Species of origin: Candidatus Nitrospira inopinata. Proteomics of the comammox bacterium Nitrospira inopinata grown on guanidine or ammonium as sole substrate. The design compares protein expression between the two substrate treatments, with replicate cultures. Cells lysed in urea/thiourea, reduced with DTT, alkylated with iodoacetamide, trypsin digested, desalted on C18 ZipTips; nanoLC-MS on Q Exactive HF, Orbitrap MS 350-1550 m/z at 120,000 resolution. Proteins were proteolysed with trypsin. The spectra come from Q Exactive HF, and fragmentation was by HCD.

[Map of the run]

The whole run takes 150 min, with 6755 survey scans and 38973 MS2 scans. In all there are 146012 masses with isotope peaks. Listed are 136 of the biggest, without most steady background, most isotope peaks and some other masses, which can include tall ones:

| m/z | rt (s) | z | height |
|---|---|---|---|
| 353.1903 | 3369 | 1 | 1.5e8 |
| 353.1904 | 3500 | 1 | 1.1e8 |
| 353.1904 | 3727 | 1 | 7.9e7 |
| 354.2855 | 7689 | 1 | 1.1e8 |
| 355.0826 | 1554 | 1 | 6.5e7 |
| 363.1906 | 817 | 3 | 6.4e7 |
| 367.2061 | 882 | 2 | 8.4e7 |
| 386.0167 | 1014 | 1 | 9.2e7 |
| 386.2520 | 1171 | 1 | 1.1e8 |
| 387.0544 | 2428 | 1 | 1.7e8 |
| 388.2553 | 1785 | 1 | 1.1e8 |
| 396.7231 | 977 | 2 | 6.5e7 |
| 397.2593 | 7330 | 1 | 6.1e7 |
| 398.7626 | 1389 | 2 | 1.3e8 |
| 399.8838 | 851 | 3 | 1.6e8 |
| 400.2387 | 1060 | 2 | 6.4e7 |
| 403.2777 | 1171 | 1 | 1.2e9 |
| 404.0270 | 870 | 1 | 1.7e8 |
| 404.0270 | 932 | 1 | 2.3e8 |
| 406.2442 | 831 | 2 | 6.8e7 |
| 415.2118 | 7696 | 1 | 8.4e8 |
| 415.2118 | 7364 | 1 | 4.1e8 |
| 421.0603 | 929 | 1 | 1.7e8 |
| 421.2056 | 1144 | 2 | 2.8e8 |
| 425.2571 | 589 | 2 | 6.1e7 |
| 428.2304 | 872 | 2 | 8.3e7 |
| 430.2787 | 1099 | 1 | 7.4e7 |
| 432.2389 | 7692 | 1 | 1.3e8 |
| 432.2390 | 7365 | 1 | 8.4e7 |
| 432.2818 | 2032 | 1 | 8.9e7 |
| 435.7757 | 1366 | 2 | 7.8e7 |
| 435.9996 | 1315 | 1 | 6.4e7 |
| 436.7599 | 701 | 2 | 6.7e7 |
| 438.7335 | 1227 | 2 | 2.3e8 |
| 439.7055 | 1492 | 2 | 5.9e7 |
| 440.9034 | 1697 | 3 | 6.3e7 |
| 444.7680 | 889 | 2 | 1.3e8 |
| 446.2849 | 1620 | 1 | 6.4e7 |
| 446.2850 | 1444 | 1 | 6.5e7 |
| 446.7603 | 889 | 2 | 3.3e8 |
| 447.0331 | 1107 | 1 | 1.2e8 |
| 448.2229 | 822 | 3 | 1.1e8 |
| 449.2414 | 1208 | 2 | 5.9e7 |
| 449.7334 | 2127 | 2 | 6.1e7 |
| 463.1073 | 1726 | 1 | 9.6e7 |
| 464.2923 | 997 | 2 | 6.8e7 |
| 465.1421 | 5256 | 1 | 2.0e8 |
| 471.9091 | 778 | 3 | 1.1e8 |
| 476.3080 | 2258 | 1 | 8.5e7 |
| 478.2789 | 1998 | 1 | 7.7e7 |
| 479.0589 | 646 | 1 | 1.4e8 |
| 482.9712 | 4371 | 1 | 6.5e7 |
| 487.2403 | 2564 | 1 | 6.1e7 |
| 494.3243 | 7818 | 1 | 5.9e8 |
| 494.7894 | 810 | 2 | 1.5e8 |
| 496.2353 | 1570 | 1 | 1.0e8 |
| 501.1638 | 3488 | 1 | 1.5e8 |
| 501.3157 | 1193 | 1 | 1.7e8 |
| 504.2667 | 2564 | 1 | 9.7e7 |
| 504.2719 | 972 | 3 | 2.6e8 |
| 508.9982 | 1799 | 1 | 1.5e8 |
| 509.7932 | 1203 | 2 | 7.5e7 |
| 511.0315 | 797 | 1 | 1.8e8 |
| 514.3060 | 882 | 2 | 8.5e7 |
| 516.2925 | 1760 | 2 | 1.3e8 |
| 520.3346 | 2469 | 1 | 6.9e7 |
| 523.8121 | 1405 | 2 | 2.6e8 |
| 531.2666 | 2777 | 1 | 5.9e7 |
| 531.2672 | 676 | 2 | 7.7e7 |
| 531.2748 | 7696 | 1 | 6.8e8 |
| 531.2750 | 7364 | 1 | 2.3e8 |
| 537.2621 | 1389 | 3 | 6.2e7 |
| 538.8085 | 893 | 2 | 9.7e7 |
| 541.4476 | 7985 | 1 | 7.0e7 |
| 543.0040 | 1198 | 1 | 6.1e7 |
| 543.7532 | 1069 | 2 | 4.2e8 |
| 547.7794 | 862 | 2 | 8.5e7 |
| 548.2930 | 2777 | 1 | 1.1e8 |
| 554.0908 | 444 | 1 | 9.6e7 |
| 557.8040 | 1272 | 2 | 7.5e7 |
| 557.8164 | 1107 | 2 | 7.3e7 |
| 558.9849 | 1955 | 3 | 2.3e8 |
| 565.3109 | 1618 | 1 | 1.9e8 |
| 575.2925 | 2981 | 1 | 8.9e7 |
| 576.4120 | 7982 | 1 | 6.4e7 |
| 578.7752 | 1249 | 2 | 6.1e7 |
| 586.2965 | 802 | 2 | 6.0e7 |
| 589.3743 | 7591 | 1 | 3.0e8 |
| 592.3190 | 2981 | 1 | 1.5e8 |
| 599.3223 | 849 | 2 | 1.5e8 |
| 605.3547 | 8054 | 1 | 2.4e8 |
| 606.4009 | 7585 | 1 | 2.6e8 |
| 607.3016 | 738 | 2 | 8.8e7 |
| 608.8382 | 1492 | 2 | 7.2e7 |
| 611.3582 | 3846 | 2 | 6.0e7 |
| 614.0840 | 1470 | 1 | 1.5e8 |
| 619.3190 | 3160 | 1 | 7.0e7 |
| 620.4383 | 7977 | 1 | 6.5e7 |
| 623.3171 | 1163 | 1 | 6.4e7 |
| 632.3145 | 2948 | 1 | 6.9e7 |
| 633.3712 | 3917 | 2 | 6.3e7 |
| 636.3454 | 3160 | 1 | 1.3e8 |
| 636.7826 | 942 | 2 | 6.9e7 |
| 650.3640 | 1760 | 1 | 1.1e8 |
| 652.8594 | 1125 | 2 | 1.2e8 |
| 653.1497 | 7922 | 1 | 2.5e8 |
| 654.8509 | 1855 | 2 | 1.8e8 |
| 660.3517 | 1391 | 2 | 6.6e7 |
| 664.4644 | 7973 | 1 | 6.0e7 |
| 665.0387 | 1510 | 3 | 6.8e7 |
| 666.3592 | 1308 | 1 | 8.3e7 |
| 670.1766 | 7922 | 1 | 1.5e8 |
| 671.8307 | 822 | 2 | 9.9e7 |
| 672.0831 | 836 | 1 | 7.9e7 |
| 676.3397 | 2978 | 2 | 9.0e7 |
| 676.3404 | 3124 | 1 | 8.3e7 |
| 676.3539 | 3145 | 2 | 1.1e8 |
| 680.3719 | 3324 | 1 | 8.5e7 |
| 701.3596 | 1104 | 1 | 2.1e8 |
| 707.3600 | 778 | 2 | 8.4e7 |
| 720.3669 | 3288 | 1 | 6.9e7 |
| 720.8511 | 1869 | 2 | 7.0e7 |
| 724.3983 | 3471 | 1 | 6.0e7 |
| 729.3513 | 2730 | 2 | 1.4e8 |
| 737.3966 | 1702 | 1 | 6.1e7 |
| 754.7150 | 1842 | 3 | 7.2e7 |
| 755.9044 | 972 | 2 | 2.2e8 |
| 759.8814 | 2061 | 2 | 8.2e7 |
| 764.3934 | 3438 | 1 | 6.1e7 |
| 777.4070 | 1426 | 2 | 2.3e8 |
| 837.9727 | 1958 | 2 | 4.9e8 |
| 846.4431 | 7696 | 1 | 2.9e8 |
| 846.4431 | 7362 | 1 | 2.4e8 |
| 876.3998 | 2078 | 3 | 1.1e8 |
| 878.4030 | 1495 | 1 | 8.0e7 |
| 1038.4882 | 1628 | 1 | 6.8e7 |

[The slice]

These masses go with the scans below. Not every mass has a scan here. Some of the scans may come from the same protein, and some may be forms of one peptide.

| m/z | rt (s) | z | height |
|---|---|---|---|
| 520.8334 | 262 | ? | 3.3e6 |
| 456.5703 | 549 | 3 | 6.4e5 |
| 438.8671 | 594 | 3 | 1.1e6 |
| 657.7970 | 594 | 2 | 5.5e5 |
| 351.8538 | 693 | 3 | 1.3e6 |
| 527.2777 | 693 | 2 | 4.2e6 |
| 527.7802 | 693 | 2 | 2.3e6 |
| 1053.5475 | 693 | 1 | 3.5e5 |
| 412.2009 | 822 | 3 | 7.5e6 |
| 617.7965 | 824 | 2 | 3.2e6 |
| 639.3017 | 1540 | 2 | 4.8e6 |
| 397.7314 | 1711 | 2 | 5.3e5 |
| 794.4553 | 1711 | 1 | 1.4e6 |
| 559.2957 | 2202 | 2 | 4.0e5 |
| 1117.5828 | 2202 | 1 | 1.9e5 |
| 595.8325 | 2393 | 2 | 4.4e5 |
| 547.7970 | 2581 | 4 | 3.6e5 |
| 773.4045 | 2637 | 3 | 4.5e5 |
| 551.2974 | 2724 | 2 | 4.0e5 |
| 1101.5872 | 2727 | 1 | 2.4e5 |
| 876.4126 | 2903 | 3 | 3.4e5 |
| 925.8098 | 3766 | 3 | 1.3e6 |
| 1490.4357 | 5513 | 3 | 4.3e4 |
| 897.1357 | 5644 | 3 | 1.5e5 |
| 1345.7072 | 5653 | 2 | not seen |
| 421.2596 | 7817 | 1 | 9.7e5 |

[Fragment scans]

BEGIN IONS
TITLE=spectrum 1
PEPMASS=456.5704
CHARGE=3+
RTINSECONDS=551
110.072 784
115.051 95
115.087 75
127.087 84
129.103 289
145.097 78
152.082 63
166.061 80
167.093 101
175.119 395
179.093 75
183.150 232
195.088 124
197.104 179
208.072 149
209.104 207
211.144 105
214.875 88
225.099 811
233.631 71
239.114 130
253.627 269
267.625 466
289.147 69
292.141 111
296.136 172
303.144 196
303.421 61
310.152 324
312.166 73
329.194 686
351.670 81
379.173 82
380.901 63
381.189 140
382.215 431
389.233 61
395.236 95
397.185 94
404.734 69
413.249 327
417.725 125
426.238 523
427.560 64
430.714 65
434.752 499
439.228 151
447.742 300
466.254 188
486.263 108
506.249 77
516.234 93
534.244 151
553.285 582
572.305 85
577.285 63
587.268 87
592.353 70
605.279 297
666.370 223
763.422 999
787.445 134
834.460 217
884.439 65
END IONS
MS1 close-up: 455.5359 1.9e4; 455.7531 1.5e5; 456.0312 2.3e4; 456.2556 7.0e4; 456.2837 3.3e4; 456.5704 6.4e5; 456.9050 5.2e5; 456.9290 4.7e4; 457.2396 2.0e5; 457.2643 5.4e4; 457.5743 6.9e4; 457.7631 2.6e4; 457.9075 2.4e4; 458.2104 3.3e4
Proposed peptide: SHATHAPLSHPGR (99%)
Peak assignments: 763.422 is y7; 225.099 is b2; 110.072 is Imm-H; 329.194 is y3; 553.285 is y5; 267.625 is b5 2+; 382.215 is y7 2+; 175.119 is y1; 310.152 is internal HAT; 605.279 is b6; 183.150 is internal PL-CO; 666.370 is y6; 834.460 is y8; 209.104 is internal HA; 303.144 is b6 2+; 466.254 is y4; 197.104 is a2; 296.136 is b3; 534.244 is b5; 381.189 is internal ATHA; 239.114 is internal TH; 292.141 is internal HPG; 486.263 is y9 2+; 211.144 is internal PL; 397.185 is b4; 516.234 is b5-H2O; 587.268 is b6-H2O; 572.305 is y11 2+; 379.173 is b4-H2O; 351.670 is b7 2+; 506.249 is a5; 312.166 is y3-NH3; 233.631 is y4 2+; 884.439 is b9-H2O; 427.560 is y12 3+; 577.285 is a6

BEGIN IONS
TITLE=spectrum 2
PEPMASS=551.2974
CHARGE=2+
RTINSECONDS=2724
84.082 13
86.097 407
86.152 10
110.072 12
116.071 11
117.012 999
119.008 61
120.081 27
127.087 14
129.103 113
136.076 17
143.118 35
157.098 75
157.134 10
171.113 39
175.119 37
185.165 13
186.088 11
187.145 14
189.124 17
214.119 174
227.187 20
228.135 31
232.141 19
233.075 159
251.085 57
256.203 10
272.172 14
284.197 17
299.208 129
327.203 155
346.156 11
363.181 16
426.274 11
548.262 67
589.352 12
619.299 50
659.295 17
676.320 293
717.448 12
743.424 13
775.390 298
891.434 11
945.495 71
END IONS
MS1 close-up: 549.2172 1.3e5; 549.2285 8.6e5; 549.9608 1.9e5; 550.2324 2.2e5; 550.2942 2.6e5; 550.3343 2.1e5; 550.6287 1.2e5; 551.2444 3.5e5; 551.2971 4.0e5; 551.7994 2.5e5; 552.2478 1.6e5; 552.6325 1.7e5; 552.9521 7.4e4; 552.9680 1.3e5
Proposed peptide: (+43.01)-IGIVGAGQMGR (90%)
Peak assignments: 86.097 is Imm-L/I; 775.390 is y8; 676.320 is y7; 214.119 is b2; 327.203 is b3; 299.208 is a3; 129.103 is a1; 157.098 is b1; 945.495 is y10; 548.262 is y5; 619.299 is y6; 171.113 is internal GI; 175.119 is y1; 143.118 is internal GI-CO; 228.135 is internal VGA; 232.141 is y2; 659.295 is y7-NH3; 363.181 is y3; 426.274 is b4; 346.156 is y3-NH3; 186.088 is internal GQ

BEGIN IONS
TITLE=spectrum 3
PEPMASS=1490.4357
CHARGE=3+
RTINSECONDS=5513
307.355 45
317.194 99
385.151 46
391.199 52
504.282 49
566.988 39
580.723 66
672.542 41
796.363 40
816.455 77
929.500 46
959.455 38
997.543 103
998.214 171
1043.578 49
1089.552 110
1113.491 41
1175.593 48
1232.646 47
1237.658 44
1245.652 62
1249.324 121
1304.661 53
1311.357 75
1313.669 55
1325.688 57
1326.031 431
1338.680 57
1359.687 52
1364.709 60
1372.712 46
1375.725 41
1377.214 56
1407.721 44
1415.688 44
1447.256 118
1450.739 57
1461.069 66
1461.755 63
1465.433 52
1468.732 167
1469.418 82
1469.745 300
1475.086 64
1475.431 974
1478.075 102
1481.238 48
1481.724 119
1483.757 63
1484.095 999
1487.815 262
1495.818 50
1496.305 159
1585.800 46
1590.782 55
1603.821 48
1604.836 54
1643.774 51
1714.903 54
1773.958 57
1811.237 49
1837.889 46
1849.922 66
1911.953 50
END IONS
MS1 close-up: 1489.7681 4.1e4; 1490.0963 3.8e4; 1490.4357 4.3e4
Proposed peptide: unidentified

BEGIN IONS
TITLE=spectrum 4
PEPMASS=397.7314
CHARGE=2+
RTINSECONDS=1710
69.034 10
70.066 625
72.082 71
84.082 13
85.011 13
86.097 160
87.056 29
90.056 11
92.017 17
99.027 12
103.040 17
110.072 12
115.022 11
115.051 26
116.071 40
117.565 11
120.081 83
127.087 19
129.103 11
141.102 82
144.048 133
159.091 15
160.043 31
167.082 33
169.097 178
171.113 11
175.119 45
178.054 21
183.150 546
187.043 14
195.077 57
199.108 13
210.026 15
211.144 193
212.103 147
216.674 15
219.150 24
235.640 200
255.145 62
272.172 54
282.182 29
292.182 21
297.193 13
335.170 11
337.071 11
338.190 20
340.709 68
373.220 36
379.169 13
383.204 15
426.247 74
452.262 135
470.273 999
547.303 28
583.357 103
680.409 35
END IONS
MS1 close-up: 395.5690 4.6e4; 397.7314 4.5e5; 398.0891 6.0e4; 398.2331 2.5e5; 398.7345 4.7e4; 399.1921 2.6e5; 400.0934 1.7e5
Proposed peptide: (+43.01)-APLPTPR (85%)
Peak assignments: 470.273 is y4; 70.066 is Imm-P; 183.150 is internal PL-CO; 235.640 is y4 2+; 211.144 is internal PL; 86.097 is Imm-L/I; 212.103 is b2; 452.262 is y4-H2O; 583.357 is y5; 340.709 is y6 2+; 255.145 is y2-NH3; 272.172 is y2; 175.119 is y1; 373.220 is y3; 680.409 is y6; 87.056 is a1; 115.051 is b1; 292.182 is y5 2+; 199.108 is internal PT; 297.193 is a3; 171.113 is internal PT-CO

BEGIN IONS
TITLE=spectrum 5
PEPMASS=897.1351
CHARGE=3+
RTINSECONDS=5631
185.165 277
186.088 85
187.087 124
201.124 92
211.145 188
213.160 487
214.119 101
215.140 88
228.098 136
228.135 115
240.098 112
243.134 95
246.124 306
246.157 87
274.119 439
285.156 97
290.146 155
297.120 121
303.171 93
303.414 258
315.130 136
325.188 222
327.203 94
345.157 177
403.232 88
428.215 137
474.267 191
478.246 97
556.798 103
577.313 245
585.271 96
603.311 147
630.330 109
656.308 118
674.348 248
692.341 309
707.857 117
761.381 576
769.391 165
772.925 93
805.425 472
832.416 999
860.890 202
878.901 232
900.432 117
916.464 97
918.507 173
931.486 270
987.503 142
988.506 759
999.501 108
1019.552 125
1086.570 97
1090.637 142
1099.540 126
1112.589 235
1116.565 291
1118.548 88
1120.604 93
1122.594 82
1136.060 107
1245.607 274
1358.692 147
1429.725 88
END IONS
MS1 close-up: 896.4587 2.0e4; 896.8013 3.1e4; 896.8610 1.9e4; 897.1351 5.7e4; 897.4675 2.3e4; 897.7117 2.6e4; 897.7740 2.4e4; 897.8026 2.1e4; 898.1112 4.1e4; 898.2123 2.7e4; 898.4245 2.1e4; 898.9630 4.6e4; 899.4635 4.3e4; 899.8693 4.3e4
Proposed peptide: VLMPMINEAIFALEQGVASAEAIDR isolated at M+1 (99%)
Peak assignments: 832.416 is y8; 988.506 is y10; 761.381 is y7; 213.160 is b2; 1116.565 is y11; 185.165 is a2; 1245.607 is y12; 931.486 is y9; 674.348 is y6; 1112.589 is b10; 474.267 is y4; 290.146 is y2; 603.311 is y5; 1358.692 is y13; 428.215 is internal INEA; 315.130 is internal NEA; 1099.540 is y11-NH3; 297.120 is internal NEA-H2O; 656.308 is internal PMINEA; 228.135 is internal IN; 999.501 is b9; 285.156 is internal QGV; 585.271 is internal PMINE; 243.134 is internal LE; 1429.725 is y14; 215.140 is internal LE-CO; 403.232 is y3; 186.088 is internal QG

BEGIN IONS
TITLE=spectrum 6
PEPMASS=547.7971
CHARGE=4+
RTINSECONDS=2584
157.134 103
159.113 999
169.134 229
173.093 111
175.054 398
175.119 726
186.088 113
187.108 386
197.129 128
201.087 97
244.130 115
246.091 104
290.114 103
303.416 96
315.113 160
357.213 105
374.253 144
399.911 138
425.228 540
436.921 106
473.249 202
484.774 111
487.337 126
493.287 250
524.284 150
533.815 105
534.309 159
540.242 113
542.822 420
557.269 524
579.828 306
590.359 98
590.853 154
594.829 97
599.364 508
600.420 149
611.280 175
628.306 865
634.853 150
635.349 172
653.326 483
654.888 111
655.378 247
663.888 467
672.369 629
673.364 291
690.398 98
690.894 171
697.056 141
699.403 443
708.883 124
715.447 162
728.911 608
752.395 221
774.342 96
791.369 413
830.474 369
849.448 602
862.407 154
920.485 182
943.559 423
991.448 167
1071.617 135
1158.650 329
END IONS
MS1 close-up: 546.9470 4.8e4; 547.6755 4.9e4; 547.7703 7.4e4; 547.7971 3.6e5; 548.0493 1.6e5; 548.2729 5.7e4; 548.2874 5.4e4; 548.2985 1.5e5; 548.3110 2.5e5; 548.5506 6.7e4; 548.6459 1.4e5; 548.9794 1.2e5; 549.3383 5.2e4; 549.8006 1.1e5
Proposed peptide: (+43.01)-RLEDAYAELVNSRPSLRR (35%)
Peak assignments: 628.306 is b5; 175.119 is y1; 557.269 is b4; 599.364 is y10 2+; 663.888 is y11 2+; 699.403 is y12 2+; 542.822 is y9 2+; 791.369 is b6; 493.287 is y8 2+; 655.378 is y11-NH3 2+; 611.280 is b5-NH3; 690.894 is y12-NH3 2+; 991.448 is b8; 534.309 is y9-NH3 2+; 862.407 is b7; 590.853 is y10-NH3 2+; 399.911 is y10 3+; 540.242 is b4-NH3; 173.093 is internal AE-CO; 484.774 is y8-NH3 2+; 533.815 is y9-H2O 2+; 690.398 is y12-H2O 2+; 590.359 is y10-H2O 2+; 201.087 is internal AE; 774.342 is b6-NH3

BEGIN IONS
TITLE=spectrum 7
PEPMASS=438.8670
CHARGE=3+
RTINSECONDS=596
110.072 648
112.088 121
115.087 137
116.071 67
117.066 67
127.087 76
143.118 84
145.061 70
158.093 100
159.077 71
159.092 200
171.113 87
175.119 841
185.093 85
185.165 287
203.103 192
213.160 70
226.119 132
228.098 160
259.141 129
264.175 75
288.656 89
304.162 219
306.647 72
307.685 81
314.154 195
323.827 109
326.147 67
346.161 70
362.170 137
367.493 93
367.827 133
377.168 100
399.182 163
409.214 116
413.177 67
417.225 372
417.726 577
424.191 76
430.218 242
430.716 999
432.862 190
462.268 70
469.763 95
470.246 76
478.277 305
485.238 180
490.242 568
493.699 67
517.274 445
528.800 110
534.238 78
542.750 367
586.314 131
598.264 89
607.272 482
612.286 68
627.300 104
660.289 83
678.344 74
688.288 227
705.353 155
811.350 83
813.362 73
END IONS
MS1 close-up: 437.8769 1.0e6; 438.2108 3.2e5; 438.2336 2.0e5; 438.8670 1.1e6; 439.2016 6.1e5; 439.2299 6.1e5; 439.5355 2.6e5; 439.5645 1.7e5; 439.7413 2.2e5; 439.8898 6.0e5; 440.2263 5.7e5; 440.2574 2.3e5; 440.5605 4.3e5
Proposed peptide: TEDRGEHWER (99%)
Peak assignments: 175.119 is y1; 110.072 is Imm-H; 490.242 is y3; 607.272 is y9 2+; 542.750 is y8 2+; 688.288 is b6; 304.162 is y2; 159.092 is Imm-W; 314.154 is y4 2+; 203.103 is a2; 432.862 is precursor-H2O 3+; 485.238 is y7 2+; 362.170 is y8 3+; 112.088 is Imm-R-NH3; 323.827 is y7 3+; 627.300 is y4; 158.093 is y1-NH3; 598.264 is y9-H2O 2+; 534.238 is y8-NH3 2+; 813.362 is y6; 413.177 is b7 2+

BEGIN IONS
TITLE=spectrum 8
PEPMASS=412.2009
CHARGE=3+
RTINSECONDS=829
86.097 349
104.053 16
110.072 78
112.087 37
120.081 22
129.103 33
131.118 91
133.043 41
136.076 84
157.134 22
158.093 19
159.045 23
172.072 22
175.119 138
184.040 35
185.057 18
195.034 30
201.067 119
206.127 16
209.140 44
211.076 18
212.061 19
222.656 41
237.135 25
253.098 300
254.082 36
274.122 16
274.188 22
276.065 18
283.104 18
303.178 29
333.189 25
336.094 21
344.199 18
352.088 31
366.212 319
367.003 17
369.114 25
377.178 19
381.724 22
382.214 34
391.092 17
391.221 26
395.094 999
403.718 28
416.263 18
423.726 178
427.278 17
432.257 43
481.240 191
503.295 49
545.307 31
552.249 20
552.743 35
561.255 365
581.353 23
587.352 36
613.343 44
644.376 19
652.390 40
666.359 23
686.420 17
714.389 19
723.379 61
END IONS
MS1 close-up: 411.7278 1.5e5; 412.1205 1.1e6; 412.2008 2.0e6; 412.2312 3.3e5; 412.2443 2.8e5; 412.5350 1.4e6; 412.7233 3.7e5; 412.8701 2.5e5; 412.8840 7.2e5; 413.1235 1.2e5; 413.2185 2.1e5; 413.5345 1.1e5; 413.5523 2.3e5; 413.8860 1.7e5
Proposed peptide: LC(+57.02)DDTGELRR (99%)
Peak assignments: 561.255 is y9 2+; 86.097 is Imm-L/I; 366.212 is y6 2+; 481.240 is y8 2+; 423.726 is y7 2+; 175.119 is y1; 613.343 is y5-NH3; 133.043 is Imm-C(cam); 222.656 is y3 2+; 112.087 is Imm-R-NH3; 552.743 is y9-NH3 2+; 552.249 is y9-H2O 2+; 714.389 is y6-NH3; 158.093 is y1-NH3; 427.278 is y3-NH3; 391.092 is internal C(+57.02)DD; 274.122 is b2

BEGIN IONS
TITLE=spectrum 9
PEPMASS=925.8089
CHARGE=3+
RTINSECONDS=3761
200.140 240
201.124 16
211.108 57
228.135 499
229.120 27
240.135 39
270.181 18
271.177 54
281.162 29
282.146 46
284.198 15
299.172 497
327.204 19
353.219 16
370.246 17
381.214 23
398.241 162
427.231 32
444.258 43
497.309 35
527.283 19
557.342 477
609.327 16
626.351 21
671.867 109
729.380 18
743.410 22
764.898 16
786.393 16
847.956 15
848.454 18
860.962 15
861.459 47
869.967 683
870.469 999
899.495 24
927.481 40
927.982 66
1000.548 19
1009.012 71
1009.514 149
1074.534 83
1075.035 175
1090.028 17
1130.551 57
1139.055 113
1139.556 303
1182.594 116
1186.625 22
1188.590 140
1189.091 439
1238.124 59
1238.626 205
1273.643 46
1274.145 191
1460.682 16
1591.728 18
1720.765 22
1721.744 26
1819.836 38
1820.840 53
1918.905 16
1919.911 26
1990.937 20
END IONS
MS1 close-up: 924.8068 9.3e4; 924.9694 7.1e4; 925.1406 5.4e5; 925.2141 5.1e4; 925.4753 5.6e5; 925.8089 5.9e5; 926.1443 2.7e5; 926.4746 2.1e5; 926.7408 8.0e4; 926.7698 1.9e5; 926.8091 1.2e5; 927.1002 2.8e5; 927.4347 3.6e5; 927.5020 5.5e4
Proposed peptide: NLAVVEMYDPLADRWTGVADLPTAR isolated at M+2 (99%)
Peak assignments: 870.469 is y16 2+ isotope; 869.967 is y16 2+; 228.135 is b2; 299.172 is b3; 557.342 is y5; 1189.091 is y21 2+ isotope; 1139.556 is y20 2+ isotope; 200.140 is a2; 1238.626 is y22 2+ isotope; 1274.145 is y23 2+ isotope; 1075.035 is y19 2+ isotope; 398.241 is b4; 1009.514 is y18 2+ isotope; 1188.590 is y21 2+; 1139.055 is y20 2+; 671.867 is y12 2+; 1074.534 is y19 2+; 1009.012 is y18 2+; 927.982 is y17 2+ isotope; 1238.124 is y22 2+; 1130.551 is y20-NH3 2+; 211.108 is b2-NH3; 271.177 is a3; 861.459 is y16-NH3 2+; 1273.643 is y23 2+; 282.146 is b3-NH3; 444.258 is y4; 927.481 is y17 2+; 497.309 is b5; 427.231 is y4-NH3; 281.162 is b3-H2O; 229.120 is internal VE; 899.495 is y9; 381.214 is b4-NH3; 1186.625 is y11; 743.410 is y7; 626.351 is b6; 1000.548 is y10; 270.181 is internal AVV; 729.380 is y13 2+; 370.246 is a4; 764.898 is y14 2+; 609.327 is b6-NH3; 201.124 is internal VE-CO; 860.962 is y16-H2O 2+; 284.198 is internal LAV

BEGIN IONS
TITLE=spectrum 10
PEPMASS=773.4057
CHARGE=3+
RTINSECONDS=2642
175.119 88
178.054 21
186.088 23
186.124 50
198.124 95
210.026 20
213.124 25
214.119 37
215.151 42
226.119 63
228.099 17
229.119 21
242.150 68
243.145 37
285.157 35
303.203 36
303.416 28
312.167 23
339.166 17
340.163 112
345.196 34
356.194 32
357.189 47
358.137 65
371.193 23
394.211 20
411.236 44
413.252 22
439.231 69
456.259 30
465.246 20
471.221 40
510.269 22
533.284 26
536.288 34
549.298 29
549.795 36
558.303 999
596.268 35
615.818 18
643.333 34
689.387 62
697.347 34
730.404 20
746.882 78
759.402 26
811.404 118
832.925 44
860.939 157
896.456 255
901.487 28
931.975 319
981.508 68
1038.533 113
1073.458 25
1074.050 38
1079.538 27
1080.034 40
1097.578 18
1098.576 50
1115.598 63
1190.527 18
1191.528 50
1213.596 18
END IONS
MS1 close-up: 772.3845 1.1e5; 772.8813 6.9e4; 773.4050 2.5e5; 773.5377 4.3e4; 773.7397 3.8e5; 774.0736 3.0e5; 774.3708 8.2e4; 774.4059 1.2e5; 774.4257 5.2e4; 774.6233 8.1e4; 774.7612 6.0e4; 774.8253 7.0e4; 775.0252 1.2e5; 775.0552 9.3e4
Proposed peptide: K(+43.01)ANVAAVEVYDPTLDRWTAR (75%) / (+43.01)-KANVAAVEVYDPTLDRWTAR (15%)
The fragments leave the site open.
Peak assignments for the leading candidate: 558.303 is y9 2+; 931.975 is y16 2+; 896.456 is y15 2+; 860.939 is y14 2+; 811.404 is y13 2+; 1038.533 is y18 2+; 340.163 is b3-NH3; 175.119 is y1; 746.882 is y12 2+; 439.231 is b4-NH3; 981.508 is y17 2+; 242.150 is internal VAA; 226.119 is b2-NH3; 1115.598 is y9; 689.387 is y5; 186.124 is internal NV-CO; 1098.576 is y9-NH3; 357.189 is b3; 215.151 is a2; 1074.050 is y19 2+; 214.119 is internal NV; 243.145 is b2; 549.795 is y9-NH3 2+; 285.157 is internal ANV; 345.196 is y5 2+; 697.347 is y11 2+; 356.194 is internal ANVA; 456.259 is b4; 549.298 is y9-H2O 2+; 533.284 is y4; 186.088 is internal AN; 371.193 is internal AAVE; 510.269 is b5-NH3; 229.119 is internal VE; 1213.596 is y10-NH3; 615.818 is y10 2+; 1097.578 is y9-H2O

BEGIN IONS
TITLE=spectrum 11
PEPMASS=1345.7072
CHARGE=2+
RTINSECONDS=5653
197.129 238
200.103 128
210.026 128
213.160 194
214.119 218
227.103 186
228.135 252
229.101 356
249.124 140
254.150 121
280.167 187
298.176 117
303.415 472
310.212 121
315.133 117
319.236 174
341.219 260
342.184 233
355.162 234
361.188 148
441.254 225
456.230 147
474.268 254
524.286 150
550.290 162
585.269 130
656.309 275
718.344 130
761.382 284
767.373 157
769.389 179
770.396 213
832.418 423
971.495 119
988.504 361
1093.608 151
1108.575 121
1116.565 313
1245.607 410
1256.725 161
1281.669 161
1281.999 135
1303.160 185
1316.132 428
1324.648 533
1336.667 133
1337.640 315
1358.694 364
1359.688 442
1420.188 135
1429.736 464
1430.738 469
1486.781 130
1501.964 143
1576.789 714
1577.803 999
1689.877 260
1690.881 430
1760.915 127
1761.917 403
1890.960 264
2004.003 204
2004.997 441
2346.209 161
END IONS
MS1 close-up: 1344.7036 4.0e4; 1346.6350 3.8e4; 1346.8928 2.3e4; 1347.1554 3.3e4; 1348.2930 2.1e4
Proposed peptide: VLMPMINEAIFALEQGVASAEAIDR isolated at M+2 (85%)
Peak assignments: 1577.803 is y15 isotope; 1576.789 is y15; 1430.738 is y14 isotope; 1429.736 is y14; 1359.688 is y13 isotope; 2004.997 is y19 isotope; 1690.881 is y16 isotope; 832.418 is y8; 1245.607 is y12; 1761.917 is y17 isotope; 1358.694 is y13; 988.504 is y10; 1116.565 is y11; 761.382 is y7; 656.309 is internal PMINEA; 1689.877 is y16; 474.268 is y4; 228.135 is internal GVA; 342.184 is internal LMP; 441.254 is b4; 2004.003 is y19; 213.160 is b2; 456.230 is internal PMIN; 585.269 is internal PMINE; 1760.915 is y17; 315.133 is internal NEA

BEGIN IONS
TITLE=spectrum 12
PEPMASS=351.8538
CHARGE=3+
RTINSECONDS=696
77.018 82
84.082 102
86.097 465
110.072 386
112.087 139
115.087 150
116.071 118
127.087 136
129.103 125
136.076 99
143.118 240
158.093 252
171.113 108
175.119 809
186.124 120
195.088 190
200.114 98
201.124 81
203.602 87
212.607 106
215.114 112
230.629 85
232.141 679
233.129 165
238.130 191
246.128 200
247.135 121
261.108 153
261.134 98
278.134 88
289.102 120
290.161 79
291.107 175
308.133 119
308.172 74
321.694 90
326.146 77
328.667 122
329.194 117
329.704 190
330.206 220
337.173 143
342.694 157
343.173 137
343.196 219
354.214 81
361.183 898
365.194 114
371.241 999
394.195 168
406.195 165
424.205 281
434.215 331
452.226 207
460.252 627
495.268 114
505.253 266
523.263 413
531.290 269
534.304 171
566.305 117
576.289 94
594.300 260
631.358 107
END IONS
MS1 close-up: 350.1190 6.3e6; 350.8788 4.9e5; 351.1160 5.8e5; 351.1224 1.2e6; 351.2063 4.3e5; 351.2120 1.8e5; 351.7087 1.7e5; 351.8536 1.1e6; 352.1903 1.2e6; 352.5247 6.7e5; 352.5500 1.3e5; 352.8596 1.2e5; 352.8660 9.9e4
Proposed peptide: HGLGSAAVEGR (99%)
Peak assignments: 361.183 is y3; 175.119 is y1; 232.141 is y2; 460.252 is y4; 86.097 is Imm-L/I; 523.263 is b6; 110.072 is Imm-H; 434.215 is b5-H2O; 531.290 is y5; 505.253 is b6-H2O; 594.300 is b7; 158.093 is y1-NH3; 143.118 is internal GL-CO; 452.226 is b5; 195.088 is b2; 112.087 is Imm-R-NH3; 343.173 is y3-H2O; 566.305 is a7; 365.194 is b4; 495.268 is a6; 215.114 is y2-NH3; 171.113 is internal GL; 576.289 is b7-H2O; 230.629 is y4 2+; 290.161 is b3-H2O; 308.172 is b3

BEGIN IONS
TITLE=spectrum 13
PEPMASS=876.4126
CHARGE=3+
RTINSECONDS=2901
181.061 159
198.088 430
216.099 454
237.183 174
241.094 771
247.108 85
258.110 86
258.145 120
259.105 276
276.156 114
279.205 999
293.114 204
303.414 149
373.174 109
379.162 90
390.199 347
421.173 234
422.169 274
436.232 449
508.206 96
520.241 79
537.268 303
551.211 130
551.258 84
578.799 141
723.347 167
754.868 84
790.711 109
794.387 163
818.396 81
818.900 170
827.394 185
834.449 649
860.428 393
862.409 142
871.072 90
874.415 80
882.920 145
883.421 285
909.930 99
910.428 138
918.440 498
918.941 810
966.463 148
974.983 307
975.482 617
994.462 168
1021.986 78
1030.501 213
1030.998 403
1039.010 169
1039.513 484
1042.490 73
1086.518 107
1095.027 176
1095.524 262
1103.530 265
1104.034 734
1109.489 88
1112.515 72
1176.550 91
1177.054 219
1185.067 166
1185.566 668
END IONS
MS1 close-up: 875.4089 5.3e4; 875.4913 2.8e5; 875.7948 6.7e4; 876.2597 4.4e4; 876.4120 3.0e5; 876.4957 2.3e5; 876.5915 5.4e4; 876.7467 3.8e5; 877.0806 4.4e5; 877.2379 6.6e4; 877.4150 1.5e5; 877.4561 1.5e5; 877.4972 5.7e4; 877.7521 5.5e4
Proposed peptide: (+43.01)-SQYEQLAEQNRKDAEAWFNEK (90%)
Peak assignments: 918.941 is y15 2+ isotope; 241.094 is b2-H2O; 975.482 is y16 2+ isotope; 918.440 is y15 2+; 1030.998 is y17-NH3 2+ isotope; 390.199 is y3; 974.983 is y16 2+; 537.268 is y4; 883.421 is y14 2+ isotope; 259.105 is b2; 422.169 is b3; 1103.530 is y18 2+; 1095.524 is y18-NH3 2+ isotope; 421.173 is internal QYE; 1177.054 is b19 2+ isotope; 1030.501 is y17-NH3 2+; 1095.027 is y18-NH3 2+; 1039.010 is y17 2+; 994.462 is y8; 723.347 is y5; 1185.067 is y19 2+; 794.387 is y6; 966.463 is y16-NH3 2+; 882.920 is y14 2+; 910.428 is y15-NH3 2+ isotope; 551.211 is b4; 258.145 is y2-H2O; 276.156 is y2; 373.174 is y3-NH3; 909.930 is y15-NH3 2+; 1176.550 is b19 2+; 1109.489 is y9; 818.396 is y13 2+; 874.415 is y14-NH3 2+; 520.241 is y4-NH3

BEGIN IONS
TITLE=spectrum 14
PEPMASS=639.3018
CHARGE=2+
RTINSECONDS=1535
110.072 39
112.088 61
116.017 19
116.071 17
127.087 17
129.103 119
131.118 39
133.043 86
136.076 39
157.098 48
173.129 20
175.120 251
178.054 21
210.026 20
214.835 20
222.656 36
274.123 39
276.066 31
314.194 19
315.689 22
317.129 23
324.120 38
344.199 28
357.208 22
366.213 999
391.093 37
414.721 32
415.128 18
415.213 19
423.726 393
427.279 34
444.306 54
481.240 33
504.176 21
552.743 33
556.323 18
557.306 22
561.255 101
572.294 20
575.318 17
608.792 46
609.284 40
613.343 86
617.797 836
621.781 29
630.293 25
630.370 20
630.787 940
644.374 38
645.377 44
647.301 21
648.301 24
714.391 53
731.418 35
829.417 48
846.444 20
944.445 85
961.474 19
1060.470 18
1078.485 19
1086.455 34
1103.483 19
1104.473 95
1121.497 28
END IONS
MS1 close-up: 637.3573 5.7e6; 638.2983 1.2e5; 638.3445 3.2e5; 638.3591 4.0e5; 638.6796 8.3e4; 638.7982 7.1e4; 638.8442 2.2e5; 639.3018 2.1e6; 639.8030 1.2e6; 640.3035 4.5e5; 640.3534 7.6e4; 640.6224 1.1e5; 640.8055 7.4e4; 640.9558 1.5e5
Compared with scan 8, the neutral mass is about 43.01 Da heavier. Shared peaks include that scan's y1, y6 2+, y7 2+, y8 2+ and y9 2+. Moved by the same mass: scan 8's b2 to 317.129.
Proposed peptide: (+43.01)-LC(+57.02)DDTGELRR (85%)
Peak assignments: 366.213 is y6 2+; 630.787 is precursor-NH3 2+; 423.726 is y7 2+; 175.120 is y1; 129.103 is a1; 561.255 is y9 2+; 1104.473 is y9-NH3; 133.043 is Imm-C(cam); 613.343 is y5-NH3; 944.445 is y8-NH3; 112.088 is Imm-R-NH3; 444.306 is y3; 714.391 is y6-NH3; 157.098 is b1; 829.417 is y7-NH3; 391.093 is internal C(+57.02)DD; 731.418 is y6; 427.279 is y3-NH3; 1086.455 is b9-NH3; 552.743 is y9-NH3 2+; 481.240 is y8 2+; 414.721 is y7-H2O 2+; 276.066 is internal C(+57.02)D; 1121.497 is y9; 630.293 is precursor-H2O 2+; 317.129 is b2; 315.689 is y5 2+; 357.208 is y6-H2O 2+; 846.444 is y7; 630.370 is y5; 961.474 is y8; 415.213 is y7-NH3 2+; 314.194 is y2-NH3; 1103.483 is b9; 556.323 is y4-NH3

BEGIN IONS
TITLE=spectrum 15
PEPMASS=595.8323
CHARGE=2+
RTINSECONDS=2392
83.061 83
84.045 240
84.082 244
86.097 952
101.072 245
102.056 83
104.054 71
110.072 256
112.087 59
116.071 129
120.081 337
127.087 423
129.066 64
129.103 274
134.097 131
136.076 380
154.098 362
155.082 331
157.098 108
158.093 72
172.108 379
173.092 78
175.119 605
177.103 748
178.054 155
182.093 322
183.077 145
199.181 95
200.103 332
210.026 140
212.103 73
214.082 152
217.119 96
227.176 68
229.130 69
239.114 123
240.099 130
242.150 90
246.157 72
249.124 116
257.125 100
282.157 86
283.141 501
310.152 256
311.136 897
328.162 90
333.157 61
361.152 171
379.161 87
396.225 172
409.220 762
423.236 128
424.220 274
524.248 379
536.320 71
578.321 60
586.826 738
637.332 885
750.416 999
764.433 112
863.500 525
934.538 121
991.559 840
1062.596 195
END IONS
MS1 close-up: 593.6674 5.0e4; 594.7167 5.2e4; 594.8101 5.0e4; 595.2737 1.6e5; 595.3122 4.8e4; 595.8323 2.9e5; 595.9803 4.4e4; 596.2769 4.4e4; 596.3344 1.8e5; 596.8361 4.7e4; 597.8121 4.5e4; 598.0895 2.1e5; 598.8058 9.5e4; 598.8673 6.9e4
Proposed peptide: QAGALLLDYAR (99%)
Peak assignments: 750.416 is y6; 86.097 is Imm-L/I; 311.136 is b4-NH3; 637.332 is y5; 991.559 is y9; 409.220 is y3; 586.826 is precursor-H2O 2+; 175.119 is y1; 863.500 is y7; 136.076 is Imm-Y; 524.248 is y4; 172.108 is a2; 200.103 is b2; 182.093 is b2-H2O; 424.220 is b5-NH3; 310.152 is b4-H2O; 101.072 is a1; 84.045 is Imm-Q-NH3; 1062.596 is y10; 183.077 is b2-NH3; 240.099 is b3-NH3; 423.236 is b5-H2O; 239.114 is b3-H2O; 934.538 is y8; 764.433 is b8-H2O; 257.125 is b3; 199.181 is internal LL-CO; 328.162 is b4; 242.150 is internal GAL; 158.093 is y1-NH3; 246.157 is y2; 536.320 is b6-H2O; 229.130 is a3; 227.176 is internal LL; 129.066 is internal AG; 112.087 is Imm-R-NH3

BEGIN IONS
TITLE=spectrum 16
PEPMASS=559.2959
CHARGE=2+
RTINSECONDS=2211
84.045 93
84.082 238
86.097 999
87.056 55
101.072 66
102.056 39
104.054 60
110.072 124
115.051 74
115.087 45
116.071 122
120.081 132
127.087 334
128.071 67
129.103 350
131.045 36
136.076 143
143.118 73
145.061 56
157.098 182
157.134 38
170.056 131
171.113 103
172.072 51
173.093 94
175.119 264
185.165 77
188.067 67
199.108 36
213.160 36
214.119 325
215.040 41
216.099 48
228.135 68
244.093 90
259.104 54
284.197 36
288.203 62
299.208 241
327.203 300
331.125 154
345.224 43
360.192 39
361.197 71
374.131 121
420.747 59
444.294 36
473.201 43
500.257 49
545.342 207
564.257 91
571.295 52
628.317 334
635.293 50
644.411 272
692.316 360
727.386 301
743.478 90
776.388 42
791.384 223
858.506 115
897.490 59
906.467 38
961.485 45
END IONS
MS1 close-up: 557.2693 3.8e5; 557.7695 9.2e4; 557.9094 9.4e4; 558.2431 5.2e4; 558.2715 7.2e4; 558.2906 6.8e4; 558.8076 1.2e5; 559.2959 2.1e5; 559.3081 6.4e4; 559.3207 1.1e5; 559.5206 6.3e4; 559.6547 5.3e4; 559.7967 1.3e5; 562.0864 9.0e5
Compared with scan 2, this peptide measures about 16.00 Da heavier. The peaks in common include that scan's b1, b2, b3 and y1. Shifted by that mass: scan 2's y5 to 564.257, y6 to 635.293, y7 to 692.316, y8 to 791.384, y10 to 961.485.
Proposed peptide: (+43.01)-IGIVGAGQM(+15.99)GR (85%)
Peak assignments: 86.097 is Imm-L/I; 692.316 is y7; 129.103 is a1; 628.317 is y7-CH4SO; 214.119 is b2; 727.386 is y8-CH4SO; 327.203 is b3; 175.119 is y1; 299.208 is a3; 791.384 is y8; 157.098 is b1; 171.113 is internal GI; 84.045 is Imm-Q-NH3; 564.257 is y5; 185.165 is internal IV-CO; 143.118 is internal GI-CO; 228.135 is internal VGA; 101.072 is Imm-Q; 104.054 is Imm-M; 897.490 is y10-CH4SO; 571.295 is y6-CH4SO; 635.293 is y6; 500.257 is y5-CH4SO; 961.485 is y10; 213.160 is internal IV

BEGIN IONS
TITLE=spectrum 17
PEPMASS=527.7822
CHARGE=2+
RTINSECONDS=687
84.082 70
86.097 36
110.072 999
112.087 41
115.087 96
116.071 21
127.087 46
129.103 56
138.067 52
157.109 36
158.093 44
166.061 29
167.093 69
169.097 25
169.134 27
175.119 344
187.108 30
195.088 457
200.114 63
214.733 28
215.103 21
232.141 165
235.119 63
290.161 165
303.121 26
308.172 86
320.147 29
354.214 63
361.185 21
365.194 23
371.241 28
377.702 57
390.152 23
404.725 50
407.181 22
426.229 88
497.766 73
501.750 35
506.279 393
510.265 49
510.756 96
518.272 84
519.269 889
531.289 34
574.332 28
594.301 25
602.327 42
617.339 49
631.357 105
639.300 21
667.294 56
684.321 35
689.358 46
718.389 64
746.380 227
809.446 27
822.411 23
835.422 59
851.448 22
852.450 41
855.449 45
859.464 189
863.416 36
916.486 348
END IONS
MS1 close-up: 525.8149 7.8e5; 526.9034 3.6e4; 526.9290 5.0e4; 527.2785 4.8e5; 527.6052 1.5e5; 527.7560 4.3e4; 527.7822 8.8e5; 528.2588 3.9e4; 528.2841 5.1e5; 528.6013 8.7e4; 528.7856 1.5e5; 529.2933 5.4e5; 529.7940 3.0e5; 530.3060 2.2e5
Proposed peptide: HGLGSAAVEGR isolated at M+1 (90%)
Peak assignments: 110.072 is Imm-H; 195.088 is b2; 916.486 is y10; 175.119 is y1; 746.380 is y8; 859.464 is y9; 232.141 is y2; 290.161 is b3-H2O; 308.172 is b3; 518.272 is precursor-H2O 2+; 167.093 is a2; 689.358 is y7; 158.093 is y1-NH3; 602.327 is y6; 112.087 is Imm-R-NH3; 157.109 is y1-H2O; 86.097 is Imm-L/I; 531.289 is y5; 594.301 is b7; 365.194 is b4; 822.411 is b9; 361.185 is y3

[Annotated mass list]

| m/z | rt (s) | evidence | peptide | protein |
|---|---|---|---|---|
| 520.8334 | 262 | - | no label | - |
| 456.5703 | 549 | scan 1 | SHATHAPLSHPGR | Uncharacterized protein (A0A0S4KY93) |
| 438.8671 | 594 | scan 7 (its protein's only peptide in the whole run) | TEDRGEHWER | BNR repeat protein (A0A0S4KPA2) (rests on one peptide) |
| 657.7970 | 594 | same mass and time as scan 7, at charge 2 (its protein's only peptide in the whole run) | TEDRGEHWER | BNR repeat protein (A0A0S4KPA2) (rests on one peptide) |
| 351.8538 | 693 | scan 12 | HGLGSAAVEGR | Kelch repeat type 1-containing protein (A0A0S4KX81) |
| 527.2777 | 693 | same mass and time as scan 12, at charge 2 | HGLGSAAVEGR | Kelch repeat type 1-containing protein (A0A0S4KX81) |
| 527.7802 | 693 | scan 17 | HGLGSAAVEGR isolated at M+1 | Kelch repeat type 1-containing protein (A0A0S4KX81) |
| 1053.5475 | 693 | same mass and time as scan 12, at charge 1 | HGLGSAAVEGR | Kelch repeat type 1-containing protein (A0A0S4KX81) |
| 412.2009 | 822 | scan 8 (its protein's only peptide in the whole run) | LC(+57.02)DDTGELRR | Molybdopterin synthase sulfur carrier subunit (A0A0S4KXD4) (rests on one peptide) |
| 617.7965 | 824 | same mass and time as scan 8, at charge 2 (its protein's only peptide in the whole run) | LC(+57.02)DDTGELRR | Molybdopterin synthase sulfur carrier subunit (A0A0S4KXD4) (rests on one peptide) |
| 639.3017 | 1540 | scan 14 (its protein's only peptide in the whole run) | (+43.01)-LC(+57.02)DDTGELRR | Molybdopterin synthase sulfur carrier subunit (A0A0S4KXD4) (rests on one peptide) |
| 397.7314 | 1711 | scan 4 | (+43.01)-APLPTPR | Kelch repeat type 1-containing protein (A0A0S4KX81) |
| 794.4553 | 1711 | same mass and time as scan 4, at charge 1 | (+43.01)-APLPTPR | Kelch repeat type 1-containing protein (A0A0S4KX81) |
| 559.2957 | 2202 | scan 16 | (+43.01)-IGIVGAGQM(+15.99)GR | mmgB |
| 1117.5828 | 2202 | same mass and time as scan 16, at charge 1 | (+43.01)-IGIVGAGQM(+15.99)GR | mmgB |
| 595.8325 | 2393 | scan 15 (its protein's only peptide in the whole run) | QAGALLLDYAR | suhB (rests on one peptide) |
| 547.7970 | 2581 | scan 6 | (+43.01)-RLEDAYAELVNSRPSLRR (only a guess) | Uncharacterized protein (A0A0S4KY93), if the peptide is right |
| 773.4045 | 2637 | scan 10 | K(+43.01)ANVAAVEVYDPTLDRWTAR (site uncertain) | Kelch repeat type 1-containing protein (A0A0S4KX81) |
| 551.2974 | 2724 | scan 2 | (+43.01)-IGIVGAGQMGR | mmgB |
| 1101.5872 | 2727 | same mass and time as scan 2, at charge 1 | (+43.01)-IGIVGAGQMGR | mmgB |
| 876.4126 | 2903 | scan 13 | (+43.01)-SQYEQLAEQNRKDAEAWFNEK | KRT10 of Homo sapiens (or a close relative), a contaminant |
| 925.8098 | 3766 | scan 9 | NLAVVEMYDPLADRWTGVADLPTAR isolated at M+2 | Kelch repeat type 1-containing protein (A0A0S4KX81) |
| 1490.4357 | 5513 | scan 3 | no label | - |
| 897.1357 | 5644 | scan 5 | VLMPMINEAIFALEQGVASAEAIDR isolated at M+1 | mmgB |
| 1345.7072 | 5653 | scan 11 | VLMPMINEAIFALEQGVASAEAIDR isolated at M+2 | mmgB |
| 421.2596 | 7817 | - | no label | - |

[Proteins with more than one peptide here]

- Scans 2, 5, 11 and 16: 2 peptides of Putative 3-hydroxybutyryl-CoA dehydrogenase (mmgB, A0A0S4KRH3, Candidatus Nitrospira). These scans cover residues 9-19 and 195-219 of its 296 residues.
- Scans 4, 9, 10, 12 and 17: 4 peptides of Kelch repeat type 1-containing protein (NITINOP_2079, A0A0S4KX81, Candidatus Nitrospira). These scans cover residues 190-216, 242-266 and 314-324 of its 356 residues.